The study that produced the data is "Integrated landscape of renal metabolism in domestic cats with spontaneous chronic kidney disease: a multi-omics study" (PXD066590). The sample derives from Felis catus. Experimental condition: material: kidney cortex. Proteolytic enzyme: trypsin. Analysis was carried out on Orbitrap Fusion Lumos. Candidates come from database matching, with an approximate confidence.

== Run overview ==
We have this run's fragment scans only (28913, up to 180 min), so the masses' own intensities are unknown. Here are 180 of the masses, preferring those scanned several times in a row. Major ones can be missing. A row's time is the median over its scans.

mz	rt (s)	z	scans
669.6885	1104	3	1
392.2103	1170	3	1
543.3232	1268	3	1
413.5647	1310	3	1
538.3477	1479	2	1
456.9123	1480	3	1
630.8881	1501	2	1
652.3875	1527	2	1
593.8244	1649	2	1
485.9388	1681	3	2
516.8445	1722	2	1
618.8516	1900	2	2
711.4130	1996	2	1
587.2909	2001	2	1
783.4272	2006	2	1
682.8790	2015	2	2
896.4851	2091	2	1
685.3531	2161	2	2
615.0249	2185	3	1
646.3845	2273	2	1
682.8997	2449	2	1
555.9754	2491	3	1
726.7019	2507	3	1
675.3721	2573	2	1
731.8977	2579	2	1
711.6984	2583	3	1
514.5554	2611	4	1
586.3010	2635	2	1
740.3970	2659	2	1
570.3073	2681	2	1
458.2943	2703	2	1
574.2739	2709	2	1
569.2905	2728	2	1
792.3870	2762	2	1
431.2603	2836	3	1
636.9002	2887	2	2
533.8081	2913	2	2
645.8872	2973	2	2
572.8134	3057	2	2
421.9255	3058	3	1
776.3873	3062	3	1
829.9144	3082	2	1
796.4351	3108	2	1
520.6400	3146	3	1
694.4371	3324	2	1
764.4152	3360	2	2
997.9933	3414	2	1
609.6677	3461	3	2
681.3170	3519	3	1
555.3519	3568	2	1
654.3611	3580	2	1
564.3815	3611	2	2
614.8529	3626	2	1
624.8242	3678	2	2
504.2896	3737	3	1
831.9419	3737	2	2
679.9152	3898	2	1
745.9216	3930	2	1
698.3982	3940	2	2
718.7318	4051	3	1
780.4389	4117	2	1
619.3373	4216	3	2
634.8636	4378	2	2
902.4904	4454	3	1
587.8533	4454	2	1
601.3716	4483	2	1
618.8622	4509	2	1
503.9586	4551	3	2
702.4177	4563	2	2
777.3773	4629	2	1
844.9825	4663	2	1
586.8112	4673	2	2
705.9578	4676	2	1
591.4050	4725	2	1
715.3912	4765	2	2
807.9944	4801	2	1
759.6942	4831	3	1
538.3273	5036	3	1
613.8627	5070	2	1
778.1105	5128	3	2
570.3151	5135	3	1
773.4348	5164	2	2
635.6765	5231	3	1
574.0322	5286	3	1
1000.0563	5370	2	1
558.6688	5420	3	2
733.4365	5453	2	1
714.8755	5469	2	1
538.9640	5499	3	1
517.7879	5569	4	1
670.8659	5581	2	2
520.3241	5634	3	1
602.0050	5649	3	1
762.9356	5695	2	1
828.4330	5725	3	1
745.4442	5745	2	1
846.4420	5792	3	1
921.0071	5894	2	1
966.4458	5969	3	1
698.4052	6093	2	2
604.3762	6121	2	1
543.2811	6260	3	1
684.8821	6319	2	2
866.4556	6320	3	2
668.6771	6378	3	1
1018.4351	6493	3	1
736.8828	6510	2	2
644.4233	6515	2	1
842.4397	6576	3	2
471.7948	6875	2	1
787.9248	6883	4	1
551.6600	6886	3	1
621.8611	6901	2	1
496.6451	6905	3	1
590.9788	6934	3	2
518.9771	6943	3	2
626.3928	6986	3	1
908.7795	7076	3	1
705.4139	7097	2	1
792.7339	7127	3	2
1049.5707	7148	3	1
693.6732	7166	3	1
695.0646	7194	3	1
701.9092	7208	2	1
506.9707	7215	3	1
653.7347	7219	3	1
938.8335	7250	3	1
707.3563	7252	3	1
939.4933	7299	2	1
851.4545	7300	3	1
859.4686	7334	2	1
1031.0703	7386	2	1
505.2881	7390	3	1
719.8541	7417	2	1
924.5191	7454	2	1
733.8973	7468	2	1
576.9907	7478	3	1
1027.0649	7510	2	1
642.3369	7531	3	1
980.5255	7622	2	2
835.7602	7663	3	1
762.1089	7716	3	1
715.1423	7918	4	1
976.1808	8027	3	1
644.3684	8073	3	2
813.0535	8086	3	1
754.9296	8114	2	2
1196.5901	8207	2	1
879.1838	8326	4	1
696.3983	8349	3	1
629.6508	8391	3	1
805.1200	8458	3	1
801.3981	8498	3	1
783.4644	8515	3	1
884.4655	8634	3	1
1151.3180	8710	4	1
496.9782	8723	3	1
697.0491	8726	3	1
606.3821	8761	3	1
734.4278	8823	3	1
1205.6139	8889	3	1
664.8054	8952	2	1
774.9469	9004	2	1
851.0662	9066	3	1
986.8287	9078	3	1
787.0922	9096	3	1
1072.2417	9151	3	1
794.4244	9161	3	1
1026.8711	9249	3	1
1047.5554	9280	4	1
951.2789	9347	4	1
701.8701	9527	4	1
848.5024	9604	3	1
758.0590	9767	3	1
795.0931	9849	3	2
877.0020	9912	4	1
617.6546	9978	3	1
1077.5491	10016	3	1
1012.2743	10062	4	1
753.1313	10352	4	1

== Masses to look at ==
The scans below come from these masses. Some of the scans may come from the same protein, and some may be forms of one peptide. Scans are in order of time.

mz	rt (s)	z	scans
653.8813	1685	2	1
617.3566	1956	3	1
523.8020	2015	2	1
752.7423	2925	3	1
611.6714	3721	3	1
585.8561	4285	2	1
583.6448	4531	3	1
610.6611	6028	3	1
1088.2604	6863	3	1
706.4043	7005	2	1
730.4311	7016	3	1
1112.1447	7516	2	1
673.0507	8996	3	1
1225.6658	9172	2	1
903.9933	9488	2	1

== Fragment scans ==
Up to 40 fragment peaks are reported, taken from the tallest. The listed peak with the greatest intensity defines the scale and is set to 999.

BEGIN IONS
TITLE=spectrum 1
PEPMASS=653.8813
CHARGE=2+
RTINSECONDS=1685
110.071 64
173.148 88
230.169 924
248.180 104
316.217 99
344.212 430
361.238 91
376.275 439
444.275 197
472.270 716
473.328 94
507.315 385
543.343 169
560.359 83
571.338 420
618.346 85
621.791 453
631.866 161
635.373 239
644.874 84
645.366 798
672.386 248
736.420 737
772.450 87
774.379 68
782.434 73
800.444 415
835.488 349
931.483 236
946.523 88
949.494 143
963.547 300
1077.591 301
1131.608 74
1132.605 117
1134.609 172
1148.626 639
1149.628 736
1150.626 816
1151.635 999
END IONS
Marked peaks:
230.169	whole tag
316.217	a1
344.212	b1
376.275	y1
444.275	a2
472.270	b2
507.315	y2
543.343	a3
571.338	b3
618.346	y3-NH3
635.373	y3
644.874	prec-H2O++
645.366	prec-NH3++
672.386	b4
736.420	y4
772.450	a5
782.434	b5-H2O
800.444	b5
835.488	y5
931.483	b6
946.523	y6-NH3
963.547	y6
Rank 1: [+229.1629]-NQVTQMK[+229.1629]
Confidence: 0.99

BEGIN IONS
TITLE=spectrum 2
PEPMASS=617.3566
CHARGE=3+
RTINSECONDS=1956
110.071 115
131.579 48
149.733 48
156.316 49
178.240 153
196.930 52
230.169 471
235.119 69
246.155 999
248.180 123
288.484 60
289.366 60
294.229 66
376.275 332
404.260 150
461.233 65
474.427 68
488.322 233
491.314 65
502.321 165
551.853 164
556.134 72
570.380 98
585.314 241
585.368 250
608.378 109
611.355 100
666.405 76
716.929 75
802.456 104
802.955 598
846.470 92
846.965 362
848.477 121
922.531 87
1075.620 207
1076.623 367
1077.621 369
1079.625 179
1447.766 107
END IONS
Marked peaks:
230.169	whole tag
246.155	y2
404.260	b3++
502.321	b5++
551.853	b6++
611.355	prec-H2O+++
666.405	b8++
716.929	b9++
802.955	b11++
Rank 1: [+229.1629]-GYK[+229.1629]PVVQTTGN[+0.9840]AR
Confidence: 0.90

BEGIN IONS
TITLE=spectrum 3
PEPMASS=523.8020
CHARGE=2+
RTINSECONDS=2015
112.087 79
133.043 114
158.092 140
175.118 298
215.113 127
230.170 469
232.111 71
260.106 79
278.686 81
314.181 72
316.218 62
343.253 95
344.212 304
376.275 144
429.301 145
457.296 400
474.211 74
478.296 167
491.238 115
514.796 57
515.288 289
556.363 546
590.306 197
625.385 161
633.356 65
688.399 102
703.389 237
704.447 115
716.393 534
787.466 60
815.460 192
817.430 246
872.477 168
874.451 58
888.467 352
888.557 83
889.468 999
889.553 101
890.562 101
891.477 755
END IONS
Marked peaks:
112.087	Imm-R-NH3
133.043	Imm-C(cam)
158.092	y1-NH3
175.118	y1
215.113	y2-NH3
230.170	whole tag
232.111	VC[+57.0215]-CO internal
260.106	VC[+57.0215] internal
314.181	y3-NH3
316.218	a1
344.212	b1
429.301	a2
457.296	b2
474.211	y4-NH3
491.238	y4
514.796	prec-H2O++
515.288	prec-NH3++
556.363	b3
590.306	y5
688.399	a4
703.389	y6
716.393	b4
787.466	a5
815.460	b5
872.477	b6
Rank 1: [+229.1629]-NIVC[+57.0215]VGR
Confidence: 0.99

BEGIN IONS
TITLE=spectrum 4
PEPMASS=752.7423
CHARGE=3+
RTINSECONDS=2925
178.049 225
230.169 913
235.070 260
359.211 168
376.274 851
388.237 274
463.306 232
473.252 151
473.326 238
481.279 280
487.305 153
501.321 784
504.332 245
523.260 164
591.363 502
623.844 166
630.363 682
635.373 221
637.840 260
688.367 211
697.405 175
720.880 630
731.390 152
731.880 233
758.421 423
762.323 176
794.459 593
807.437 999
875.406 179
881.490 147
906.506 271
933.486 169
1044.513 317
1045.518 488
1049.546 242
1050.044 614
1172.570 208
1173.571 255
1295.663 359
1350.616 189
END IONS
Marked peaks:
230.169	whole tag
359.211	b1
376.274	y1
463.306	y2
473.252	b2
481.279	b4++
637.840	b7++
688.367	b8++
697.405	y4
731.880	b9++
794.459	y5
881.490	y6
1295.663	y10
Rank 1: [+229.1629]-ENMK[+229.1629]PSETSPSFSK[+229.1629]
Confidence: 0.99

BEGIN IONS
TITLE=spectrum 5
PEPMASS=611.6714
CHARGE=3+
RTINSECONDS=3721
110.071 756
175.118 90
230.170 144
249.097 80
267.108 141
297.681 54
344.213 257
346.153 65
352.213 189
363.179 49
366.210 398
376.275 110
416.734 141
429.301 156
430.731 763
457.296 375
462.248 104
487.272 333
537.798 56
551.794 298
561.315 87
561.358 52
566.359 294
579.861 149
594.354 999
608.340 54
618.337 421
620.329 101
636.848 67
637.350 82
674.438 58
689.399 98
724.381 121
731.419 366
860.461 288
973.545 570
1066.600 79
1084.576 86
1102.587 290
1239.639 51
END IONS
Marked peaks:
110.071	Imm-H
175.118	y1
230.170	whole tag
249.097	HE-H2O internal
267.108	HE internal
297.681	b3++
344.213	b1
346.153	y3-NH3
363.179	y3
366.210	b4++
429.301	a2
430.731	b5++
457.296	b2
462.248	y4
487.272	b6++
551.794	b7++
561.315	y5
566.359	a3
594.354	b3
608.340	b8++
618.337	y6
620.329	y11++
636.848	b9++
637.350	b9++ M+1
731.419	b4
860.461	b5
973.545	b6
1084.576	b7-H2O
1102.587	b7
1239.639	y11
Rank 1: [+229.1629]-NLHHELELGVVMGR
Confidence: 0.99

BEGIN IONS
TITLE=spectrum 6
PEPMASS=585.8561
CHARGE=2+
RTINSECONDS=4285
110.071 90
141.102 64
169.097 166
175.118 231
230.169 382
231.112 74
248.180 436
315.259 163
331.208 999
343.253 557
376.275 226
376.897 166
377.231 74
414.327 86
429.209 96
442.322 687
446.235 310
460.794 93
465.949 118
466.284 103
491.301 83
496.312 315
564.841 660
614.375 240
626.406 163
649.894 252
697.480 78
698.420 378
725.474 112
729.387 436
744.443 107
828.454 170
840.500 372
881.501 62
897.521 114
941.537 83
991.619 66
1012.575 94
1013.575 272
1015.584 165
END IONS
Marked peaks:
175.118	y1
230.169	whole tag
315.259	a1
331.208	y3
343.253	b1
414.327	a2
429.209	y4-NH3
442.322	b2
446.235	y4
626.406	b4
697.480	a5
725.474	b5
729.387	y7
828.454	y8
840.500	b6
897.521	b7
Rank 1: [+229.1629]-LVPSVN[+0.9840]GVR
Confidence: 0.99

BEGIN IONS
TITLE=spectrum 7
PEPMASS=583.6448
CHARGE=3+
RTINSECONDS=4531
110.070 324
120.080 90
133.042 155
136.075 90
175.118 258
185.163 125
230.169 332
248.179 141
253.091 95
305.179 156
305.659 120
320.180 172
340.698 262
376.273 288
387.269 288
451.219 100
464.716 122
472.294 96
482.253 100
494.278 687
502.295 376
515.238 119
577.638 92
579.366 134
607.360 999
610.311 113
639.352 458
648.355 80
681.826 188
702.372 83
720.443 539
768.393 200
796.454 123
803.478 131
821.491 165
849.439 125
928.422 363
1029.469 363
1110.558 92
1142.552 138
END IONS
Marked peaks:
110.070	Imm-H
133.042	Imm-C(cam)
136.075	Imm-Y
175.118	y1
230.169	whole tag
253.091	HD internal
320.180	y5++
387.269	y3
464.716	y7++
494.278	b2
502.295	y4
515.238	y8++
577.638	prec-H2O+++
579.366	a3
607.360	b3
639.352	y5
681.826	b9++
720.443	b4
768.393	y6
803.478	b5-H2O
821.491	b5
928.422	y7
1029.469	y8
1110.558	b7
1142.552	y9
Rank 1: [+229.1629]-TYILTC[+57.0215]EHDVLR
Confidence: 0.99

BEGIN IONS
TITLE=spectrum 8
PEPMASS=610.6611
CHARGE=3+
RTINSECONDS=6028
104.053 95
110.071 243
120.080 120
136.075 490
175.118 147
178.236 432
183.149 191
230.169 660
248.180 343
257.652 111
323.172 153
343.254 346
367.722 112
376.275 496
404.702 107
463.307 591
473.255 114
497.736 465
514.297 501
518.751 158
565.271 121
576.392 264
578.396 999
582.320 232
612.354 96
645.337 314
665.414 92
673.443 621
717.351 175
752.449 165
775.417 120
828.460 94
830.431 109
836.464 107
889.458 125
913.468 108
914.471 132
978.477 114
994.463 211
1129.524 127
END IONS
Marked peaks:
104.053	Imm-M
110.071	Imm-H
120.080	Imm-F
136.075	Imm-Y
230.169	whole tag
257.652	b2++
323.172	b3++
376.275	y1
404.702	b4++
463.307	y2
497.736	b6++
514.297	b2
576.392	y3
645.337	b3
673.443	y4
994.463	b6
Rank 1: [+229.1629]-FHMYEGYPLSK[+229.1629]
Confidence: 0.99

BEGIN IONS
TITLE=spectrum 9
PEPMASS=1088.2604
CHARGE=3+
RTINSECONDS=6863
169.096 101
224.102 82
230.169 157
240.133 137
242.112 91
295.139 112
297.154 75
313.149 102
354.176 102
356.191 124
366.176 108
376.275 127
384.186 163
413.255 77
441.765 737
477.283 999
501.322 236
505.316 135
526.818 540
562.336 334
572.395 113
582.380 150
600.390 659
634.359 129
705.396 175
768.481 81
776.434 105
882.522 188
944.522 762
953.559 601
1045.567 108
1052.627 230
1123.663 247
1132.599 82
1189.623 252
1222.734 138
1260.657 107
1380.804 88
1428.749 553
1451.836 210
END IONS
Marked peaks:
169.096	PA internal
224.102	PGS-H2O internal
230.169	whole tag
240.133	AAP internal
242.112	PGS internal
297.154	AAPG internal
313.149	APGS internal
354.176	PAGGA internal
376.275	y1
384.186	PGSAA internal
501.322	b3
505.316	y2
572.395	a4
582.380	b4-H2O
600.390	b4
634.359	y3
705.396	y4
768.481	b6
776.434	y5
882.522	b8
944.522	y7
953.559	b9
1045.567	y8
1052.627	b10
1123.663	b11
1132.599	y9
1189.623	y10
1222.734	b12
1260.657	y11
1380.804	b14
1428.749	y13
1451.836	b15
Rank 1: [+229.1629]-LASVPAGGAVAVSAAPGSAAPAAGSTPAAAEEK[+229.1629]
Confidence: 0.99

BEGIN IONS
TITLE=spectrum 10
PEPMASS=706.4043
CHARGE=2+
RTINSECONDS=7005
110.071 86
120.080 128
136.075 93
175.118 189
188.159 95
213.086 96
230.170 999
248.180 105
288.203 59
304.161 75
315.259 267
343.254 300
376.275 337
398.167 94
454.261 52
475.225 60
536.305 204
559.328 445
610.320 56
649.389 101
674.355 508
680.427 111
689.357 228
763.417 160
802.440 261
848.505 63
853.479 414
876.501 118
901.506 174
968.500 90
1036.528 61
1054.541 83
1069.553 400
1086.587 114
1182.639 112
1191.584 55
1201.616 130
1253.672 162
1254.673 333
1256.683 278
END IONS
Marked peaks:
120.080	Imm-F
230.170	whole tag
315.259	a1
343.254	b1
376.275	y1
536.305	y2
559.328	b3
649.389	y3
763.417	b5
848.505	a6
853.479	y5
876.501	b6
968.500	y6
1036.528	b7
1069.553	y7
Rank 1: [+229.1629]-LTDFGLC[+57.0215]K[+229.1629]
Confidence: 0.95

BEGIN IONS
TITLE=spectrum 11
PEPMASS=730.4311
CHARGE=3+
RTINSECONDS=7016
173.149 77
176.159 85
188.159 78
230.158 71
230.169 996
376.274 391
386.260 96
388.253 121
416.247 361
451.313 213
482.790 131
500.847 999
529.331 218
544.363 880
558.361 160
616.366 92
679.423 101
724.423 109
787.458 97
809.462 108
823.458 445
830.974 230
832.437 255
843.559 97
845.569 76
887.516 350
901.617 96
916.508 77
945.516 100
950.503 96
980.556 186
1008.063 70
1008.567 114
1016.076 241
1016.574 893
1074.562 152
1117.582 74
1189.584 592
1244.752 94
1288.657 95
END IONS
Marked peaks:
230.169	whole tag
376.274	y1
388.253	a1
416.247	b1
451.313	y4++
500.847	y5++
529.331	b2
544.363	y3
558.361	y6++
616.366	b3
679.423	y8++
724.423	prec-H2O+++
787.458	y10++
823.458	b10++
830.974	y11++
832.437	b5
887.516	y12++
901.617	y4
945.516	b6
1074.562	b7
1189.584	b8
1244.752	y7
1288.657	b9
Rank 1: [+229.1629]-WLSSEIEDVK[+229.1629]PAK[+229.1629]
Confidence: 0.99

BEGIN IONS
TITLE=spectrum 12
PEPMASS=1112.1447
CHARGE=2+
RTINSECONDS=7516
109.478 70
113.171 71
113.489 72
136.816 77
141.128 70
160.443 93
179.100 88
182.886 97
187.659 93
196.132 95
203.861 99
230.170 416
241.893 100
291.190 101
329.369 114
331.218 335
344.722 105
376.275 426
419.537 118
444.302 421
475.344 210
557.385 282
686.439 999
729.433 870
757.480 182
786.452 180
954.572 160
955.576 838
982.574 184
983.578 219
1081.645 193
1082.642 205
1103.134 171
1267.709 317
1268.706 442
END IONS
Marked peaks:
230.170	whole tag
331.218	b1
376.275	y1
444.302	b2
475.344	y2
557.385	b3
686.439	y4
729.433	b5
757.480	y5
786.452	b6
955.576	y7
982.574	b8
983.578	b8 M+1
1081.645	b9
1082.642	b9 M+1
1103.134	prec-NH3++
1267.709	b11
1268.706	b11 M+1
Rank 1: [+229.1629]-TLLGDGPVVADPTAPNVK[+229.1629] with an M+1 precursor
Confidence: 0.99

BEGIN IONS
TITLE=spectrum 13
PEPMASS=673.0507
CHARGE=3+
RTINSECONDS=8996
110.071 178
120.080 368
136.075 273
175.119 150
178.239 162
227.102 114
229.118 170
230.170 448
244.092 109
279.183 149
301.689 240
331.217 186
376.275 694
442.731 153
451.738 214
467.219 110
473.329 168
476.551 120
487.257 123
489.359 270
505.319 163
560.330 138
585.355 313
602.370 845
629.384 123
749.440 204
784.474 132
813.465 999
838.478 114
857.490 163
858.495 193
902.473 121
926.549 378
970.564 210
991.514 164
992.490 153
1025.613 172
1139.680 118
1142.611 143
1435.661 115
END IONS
Marked peaks:
120.080	Imm-F
227.102	PE internal
229.118	LD internal
230.170	whole tag
244.092	NE internal
301.689	y3++
376.275	y1
505.319	y2
585.355	b3
602.370	y3
749.440	y4
813.465	b5
926.549	b6
1025.613	b7
Rank 1: [+229.1629]-QNILDLVNEFPEK[+229.1629]
Confidence: 0.99

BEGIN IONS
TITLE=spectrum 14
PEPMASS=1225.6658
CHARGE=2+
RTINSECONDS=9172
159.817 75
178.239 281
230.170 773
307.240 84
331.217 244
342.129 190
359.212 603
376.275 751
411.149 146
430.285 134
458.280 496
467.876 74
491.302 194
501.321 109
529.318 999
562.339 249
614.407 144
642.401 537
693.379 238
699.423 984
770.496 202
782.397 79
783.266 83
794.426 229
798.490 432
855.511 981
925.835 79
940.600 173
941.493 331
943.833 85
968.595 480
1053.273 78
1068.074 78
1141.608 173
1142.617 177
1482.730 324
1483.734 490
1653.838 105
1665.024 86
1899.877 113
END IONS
Marked peaks:
230.170	whole tag
331.217	a1
342.129	PED internal
359.212	b1
376.275	y1
430.285	a2
458.280	b2
491.302	y2
501.321	a3
529.318	b3
562.339	y3
614.407	a4
642.401	b4
693.379	y4
699.423	b5
770.496	a6
794.426	y5
798.490	b6
855.511	b7
940.600	a8
941.493	y6
968.595	b8
1141.608	y8
1142.617	y8 M+1
1482.730	y11
1483.734	y11 M+1
Rank 1: [+229.1629]-EVALGVGIPEDSIFTMADK[+229.1629]
Confidence: 0.99

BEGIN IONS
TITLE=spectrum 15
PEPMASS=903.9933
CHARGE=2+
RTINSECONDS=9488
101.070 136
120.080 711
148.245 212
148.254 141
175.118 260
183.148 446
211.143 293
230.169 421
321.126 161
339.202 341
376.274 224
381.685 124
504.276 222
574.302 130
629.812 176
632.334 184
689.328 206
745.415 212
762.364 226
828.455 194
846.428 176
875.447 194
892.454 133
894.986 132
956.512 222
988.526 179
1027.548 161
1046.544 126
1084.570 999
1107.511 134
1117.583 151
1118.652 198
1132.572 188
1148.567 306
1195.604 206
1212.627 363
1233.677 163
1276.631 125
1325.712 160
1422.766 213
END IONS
Marked peaks:
101.070	Imm-Q
120.080	Imm-F
175.118	y1
230.169	whole tag
574.302	b3
689.328	b4
894.986	prec-H2O++
1118.652	y9
1233.677	y10
Rank 1: [+229.1629]-TQDDLETVLQLFR
Confidence: 0.90

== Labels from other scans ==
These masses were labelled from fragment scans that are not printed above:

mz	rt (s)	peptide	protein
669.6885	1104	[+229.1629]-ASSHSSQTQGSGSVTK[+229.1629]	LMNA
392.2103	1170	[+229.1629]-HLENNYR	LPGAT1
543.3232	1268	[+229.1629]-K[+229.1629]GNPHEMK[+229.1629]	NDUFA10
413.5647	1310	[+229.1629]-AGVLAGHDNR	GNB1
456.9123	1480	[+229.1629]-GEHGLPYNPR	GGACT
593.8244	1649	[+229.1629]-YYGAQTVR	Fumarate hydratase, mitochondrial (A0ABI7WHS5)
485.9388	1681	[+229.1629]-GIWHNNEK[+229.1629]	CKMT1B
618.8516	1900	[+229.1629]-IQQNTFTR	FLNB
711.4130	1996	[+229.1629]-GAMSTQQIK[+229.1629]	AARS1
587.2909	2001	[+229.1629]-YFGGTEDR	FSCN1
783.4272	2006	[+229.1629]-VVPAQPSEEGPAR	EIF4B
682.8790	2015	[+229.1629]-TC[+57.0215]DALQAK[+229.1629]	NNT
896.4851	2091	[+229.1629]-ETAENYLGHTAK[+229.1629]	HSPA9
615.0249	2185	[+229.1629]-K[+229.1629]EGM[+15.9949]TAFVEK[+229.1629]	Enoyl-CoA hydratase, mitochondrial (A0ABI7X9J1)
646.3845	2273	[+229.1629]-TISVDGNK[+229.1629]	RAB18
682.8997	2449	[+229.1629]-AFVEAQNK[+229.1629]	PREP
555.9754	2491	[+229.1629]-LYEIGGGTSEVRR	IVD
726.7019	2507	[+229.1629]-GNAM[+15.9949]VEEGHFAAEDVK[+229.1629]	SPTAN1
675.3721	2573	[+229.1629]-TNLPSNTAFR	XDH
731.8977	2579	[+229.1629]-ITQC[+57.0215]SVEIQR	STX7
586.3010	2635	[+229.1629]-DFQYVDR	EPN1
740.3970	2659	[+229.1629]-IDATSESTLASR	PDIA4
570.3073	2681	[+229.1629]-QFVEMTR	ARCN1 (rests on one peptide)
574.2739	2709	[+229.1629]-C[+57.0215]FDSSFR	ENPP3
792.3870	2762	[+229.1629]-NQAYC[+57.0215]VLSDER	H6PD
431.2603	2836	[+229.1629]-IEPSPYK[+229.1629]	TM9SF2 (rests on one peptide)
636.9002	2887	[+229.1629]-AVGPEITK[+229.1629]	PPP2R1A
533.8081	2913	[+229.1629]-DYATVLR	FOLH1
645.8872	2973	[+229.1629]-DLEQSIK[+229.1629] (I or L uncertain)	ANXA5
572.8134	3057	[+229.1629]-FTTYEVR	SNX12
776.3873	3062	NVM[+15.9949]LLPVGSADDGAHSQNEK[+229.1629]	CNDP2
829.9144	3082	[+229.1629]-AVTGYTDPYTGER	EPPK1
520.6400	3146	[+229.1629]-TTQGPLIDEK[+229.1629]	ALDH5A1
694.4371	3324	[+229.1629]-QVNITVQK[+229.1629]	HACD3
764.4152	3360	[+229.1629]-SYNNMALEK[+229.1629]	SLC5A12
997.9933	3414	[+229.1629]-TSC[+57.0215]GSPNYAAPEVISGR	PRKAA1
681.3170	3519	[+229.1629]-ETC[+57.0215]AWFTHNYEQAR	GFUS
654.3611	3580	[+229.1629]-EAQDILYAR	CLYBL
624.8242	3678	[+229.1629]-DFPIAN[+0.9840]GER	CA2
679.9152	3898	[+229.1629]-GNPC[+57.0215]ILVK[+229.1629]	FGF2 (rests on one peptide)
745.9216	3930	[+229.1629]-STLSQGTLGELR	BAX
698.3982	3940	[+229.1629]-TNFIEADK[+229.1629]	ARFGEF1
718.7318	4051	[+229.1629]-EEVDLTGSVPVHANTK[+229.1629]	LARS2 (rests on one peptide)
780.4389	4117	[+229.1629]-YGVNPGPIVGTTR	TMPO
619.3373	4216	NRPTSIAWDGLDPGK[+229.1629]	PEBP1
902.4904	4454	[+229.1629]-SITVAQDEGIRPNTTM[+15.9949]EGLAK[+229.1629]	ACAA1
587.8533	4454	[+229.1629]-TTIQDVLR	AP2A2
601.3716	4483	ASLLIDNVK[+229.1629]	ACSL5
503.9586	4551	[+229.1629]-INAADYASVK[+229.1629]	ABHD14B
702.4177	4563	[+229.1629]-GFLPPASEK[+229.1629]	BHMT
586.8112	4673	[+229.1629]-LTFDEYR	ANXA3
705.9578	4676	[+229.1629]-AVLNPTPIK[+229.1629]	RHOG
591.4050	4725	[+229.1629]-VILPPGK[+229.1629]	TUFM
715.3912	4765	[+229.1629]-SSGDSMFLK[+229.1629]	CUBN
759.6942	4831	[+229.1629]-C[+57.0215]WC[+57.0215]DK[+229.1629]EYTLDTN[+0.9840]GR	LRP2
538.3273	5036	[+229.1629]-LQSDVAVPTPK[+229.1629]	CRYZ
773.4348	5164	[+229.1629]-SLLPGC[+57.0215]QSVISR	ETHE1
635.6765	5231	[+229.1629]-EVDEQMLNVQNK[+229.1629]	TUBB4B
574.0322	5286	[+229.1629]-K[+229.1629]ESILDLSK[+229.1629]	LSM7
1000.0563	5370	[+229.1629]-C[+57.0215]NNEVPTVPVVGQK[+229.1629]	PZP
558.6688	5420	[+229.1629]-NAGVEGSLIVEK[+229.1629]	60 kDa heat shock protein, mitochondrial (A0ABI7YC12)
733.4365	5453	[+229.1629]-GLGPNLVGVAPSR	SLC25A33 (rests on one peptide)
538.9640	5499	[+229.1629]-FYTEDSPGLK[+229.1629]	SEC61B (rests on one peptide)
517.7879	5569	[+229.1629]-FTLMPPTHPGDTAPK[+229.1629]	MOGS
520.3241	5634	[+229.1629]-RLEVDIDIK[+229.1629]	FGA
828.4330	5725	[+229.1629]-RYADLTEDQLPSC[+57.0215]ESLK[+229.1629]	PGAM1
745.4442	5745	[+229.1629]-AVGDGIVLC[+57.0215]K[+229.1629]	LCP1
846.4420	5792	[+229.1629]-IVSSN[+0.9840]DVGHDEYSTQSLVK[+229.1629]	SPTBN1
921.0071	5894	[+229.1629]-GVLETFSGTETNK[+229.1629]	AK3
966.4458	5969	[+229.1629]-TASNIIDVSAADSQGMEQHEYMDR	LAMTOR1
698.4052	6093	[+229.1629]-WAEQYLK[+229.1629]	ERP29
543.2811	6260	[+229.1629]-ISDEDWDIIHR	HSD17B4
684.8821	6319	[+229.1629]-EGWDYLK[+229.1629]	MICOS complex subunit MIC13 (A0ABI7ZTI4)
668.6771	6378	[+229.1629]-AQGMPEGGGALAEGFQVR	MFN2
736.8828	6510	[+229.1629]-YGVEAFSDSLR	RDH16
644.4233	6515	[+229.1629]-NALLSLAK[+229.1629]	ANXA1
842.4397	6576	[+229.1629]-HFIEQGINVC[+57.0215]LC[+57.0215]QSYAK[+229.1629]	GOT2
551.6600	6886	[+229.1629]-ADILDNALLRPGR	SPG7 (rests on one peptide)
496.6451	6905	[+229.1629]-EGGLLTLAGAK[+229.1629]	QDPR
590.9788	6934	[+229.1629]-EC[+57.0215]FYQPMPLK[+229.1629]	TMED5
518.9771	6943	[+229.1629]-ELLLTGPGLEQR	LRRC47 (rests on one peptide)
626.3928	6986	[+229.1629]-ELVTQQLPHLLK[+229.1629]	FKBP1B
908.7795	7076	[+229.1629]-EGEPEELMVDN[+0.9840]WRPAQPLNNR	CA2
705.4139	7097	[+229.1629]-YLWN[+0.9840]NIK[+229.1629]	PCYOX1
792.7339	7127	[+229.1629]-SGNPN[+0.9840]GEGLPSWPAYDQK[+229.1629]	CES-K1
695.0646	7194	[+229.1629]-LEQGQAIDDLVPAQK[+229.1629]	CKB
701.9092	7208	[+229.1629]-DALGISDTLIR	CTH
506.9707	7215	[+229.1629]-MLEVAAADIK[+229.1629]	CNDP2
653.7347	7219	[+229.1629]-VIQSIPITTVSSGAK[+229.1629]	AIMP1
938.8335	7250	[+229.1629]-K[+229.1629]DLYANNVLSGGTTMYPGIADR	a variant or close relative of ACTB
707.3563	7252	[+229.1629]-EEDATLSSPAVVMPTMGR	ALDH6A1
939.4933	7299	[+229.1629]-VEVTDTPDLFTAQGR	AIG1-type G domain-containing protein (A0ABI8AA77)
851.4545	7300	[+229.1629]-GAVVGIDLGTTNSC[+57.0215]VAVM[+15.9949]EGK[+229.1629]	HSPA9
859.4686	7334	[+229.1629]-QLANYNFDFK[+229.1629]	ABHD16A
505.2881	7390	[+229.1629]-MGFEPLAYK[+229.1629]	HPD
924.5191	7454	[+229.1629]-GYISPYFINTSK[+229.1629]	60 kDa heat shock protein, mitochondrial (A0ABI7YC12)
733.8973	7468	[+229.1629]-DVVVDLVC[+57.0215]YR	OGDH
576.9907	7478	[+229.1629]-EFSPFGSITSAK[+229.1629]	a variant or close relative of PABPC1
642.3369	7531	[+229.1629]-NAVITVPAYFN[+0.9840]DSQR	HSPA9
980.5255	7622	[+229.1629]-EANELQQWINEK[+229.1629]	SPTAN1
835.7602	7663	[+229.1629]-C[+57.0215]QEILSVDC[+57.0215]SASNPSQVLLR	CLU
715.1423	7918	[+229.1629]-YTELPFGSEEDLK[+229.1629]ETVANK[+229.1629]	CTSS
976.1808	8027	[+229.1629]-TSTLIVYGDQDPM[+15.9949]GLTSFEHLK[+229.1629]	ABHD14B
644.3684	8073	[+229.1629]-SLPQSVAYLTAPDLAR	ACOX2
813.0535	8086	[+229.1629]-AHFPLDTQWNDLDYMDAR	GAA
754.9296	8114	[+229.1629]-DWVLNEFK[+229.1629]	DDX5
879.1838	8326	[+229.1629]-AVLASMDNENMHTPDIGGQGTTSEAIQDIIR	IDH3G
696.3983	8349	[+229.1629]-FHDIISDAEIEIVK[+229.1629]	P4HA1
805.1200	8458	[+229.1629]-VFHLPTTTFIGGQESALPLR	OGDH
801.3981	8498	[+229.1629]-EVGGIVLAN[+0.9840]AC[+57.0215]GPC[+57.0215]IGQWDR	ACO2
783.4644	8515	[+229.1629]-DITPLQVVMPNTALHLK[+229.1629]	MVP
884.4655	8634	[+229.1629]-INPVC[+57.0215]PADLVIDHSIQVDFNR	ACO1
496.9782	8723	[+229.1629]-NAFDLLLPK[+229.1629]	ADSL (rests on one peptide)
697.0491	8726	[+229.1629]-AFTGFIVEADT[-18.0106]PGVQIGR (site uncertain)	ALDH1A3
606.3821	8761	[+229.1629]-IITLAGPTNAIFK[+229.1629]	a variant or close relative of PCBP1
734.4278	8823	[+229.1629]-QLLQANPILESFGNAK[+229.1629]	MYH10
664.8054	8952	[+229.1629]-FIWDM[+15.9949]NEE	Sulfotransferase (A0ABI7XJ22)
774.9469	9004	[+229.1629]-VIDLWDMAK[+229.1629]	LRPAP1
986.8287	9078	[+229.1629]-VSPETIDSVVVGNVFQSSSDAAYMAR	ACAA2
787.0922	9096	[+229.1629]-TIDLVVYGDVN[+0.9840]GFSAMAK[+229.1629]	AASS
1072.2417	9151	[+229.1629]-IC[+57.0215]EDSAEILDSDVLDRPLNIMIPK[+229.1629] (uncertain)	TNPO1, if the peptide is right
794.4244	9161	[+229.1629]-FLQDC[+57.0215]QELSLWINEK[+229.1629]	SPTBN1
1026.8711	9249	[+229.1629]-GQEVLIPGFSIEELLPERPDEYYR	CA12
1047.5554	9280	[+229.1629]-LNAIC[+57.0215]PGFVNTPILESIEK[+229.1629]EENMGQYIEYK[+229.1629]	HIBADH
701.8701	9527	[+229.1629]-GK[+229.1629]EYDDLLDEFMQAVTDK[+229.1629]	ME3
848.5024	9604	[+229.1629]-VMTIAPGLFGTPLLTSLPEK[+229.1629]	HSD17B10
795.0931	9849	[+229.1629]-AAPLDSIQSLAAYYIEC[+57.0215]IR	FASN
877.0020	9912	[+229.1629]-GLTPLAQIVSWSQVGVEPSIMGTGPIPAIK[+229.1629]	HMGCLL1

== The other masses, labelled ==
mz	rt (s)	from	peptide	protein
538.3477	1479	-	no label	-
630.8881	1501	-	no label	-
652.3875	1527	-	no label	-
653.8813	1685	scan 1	[+229.1629]-NQVTQMK[+229.1629]	MTHFD1
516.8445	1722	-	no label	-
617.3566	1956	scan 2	[+229.1629]-GYK[+229.1629]PVVQTTGN[+0.9840]AR	NCEH1
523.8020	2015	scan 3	[+229.1629]-NIVC[+57.0215]VGR	FAHD1
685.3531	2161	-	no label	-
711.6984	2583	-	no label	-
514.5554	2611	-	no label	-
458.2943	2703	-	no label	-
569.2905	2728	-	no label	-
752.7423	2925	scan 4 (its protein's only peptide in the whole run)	[+229.1629]-ENMK[+229.1629]PSETSPSFSK[+229.1629]	ATXN2 (rests on one peptide)
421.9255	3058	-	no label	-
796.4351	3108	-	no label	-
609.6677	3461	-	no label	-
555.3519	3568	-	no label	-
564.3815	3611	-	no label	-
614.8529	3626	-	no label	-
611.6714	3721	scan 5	[+229.1629]-NLHHELELGVVMGR	FAHD1
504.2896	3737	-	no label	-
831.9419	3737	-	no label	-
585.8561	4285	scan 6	[+229.1629]-LVPSVN[+0.9840]GVR	MTHFD1
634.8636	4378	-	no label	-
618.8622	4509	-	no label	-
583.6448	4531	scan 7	[+229.1629]-TYILTC[+57.0215]EHDVLR	NCEH1
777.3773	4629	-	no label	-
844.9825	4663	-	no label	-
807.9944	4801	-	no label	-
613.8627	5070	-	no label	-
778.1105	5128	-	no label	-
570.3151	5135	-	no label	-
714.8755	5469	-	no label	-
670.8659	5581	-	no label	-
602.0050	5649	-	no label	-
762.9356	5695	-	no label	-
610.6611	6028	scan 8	[+229.1629]-FHMYEGYPLSK[+229.1629]	PNP
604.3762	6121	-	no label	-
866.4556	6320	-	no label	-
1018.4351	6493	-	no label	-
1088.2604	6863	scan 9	[+229.1629]-LASVPAGGAVAVSAAPGSAAPAAGSTPAAAEEK[+229.1629]	RPLP2
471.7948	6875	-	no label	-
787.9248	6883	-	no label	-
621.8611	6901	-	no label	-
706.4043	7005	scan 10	[+229.1629]-LTDFGLC[+57.0215]K[+229.1629]	SGK2
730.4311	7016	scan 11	[+229.1629]-WLSSEIEDVK[+229.1629]PAK[+229.1629]	NDUFA9
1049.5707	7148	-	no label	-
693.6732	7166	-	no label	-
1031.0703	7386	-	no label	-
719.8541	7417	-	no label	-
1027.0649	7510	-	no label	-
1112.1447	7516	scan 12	[+229.1629]-TLLGDGPVVADPTAPNVK[+229.1629] with an M+1 precursor	ARHGDIB
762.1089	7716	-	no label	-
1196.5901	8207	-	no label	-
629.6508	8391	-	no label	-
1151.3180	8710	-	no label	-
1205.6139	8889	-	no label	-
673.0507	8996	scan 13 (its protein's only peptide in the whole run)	[+229.1629]-QNILDLVNEFPEK[+229.1629]	OXNAD1 (rests on one peptide)
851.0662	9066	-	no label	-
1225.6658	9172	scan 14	[+229.1629]-EVALGVGIPEDSIFTMADK[+229.1629]	AMBP
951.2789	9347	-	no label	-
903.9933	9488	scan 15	[+229.1629]-TQDDLETVLQLFR	KANK2
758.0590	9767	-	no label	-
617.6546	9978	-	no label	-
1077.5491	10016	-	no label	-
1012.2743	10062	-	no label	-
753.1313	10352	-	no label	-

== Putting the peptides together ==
- Scans 1 and 6: 2 peptides of C-1-tetrahydrofolate synthase, cytoplasmic (MTHFD1, A0ABI8A560). These scans cover residues 22-28 and 479-487 of its 935 residues.
- Scans 2 and 7: 2 peptides of Neutral cholesterol ester hydrolase 1 (NCEH1, A0ABI7WPK8). These scans cover residues 299-311 and 340-351 of its 408 residues.
- Scans 3 and 5: 2 peptides of Oxaloacetate tautomerase FAHD1, mitochondrial (FAHD1, A0ABI7WB50). These scans cover residues 16-22 and 64-77 of its 221 residues.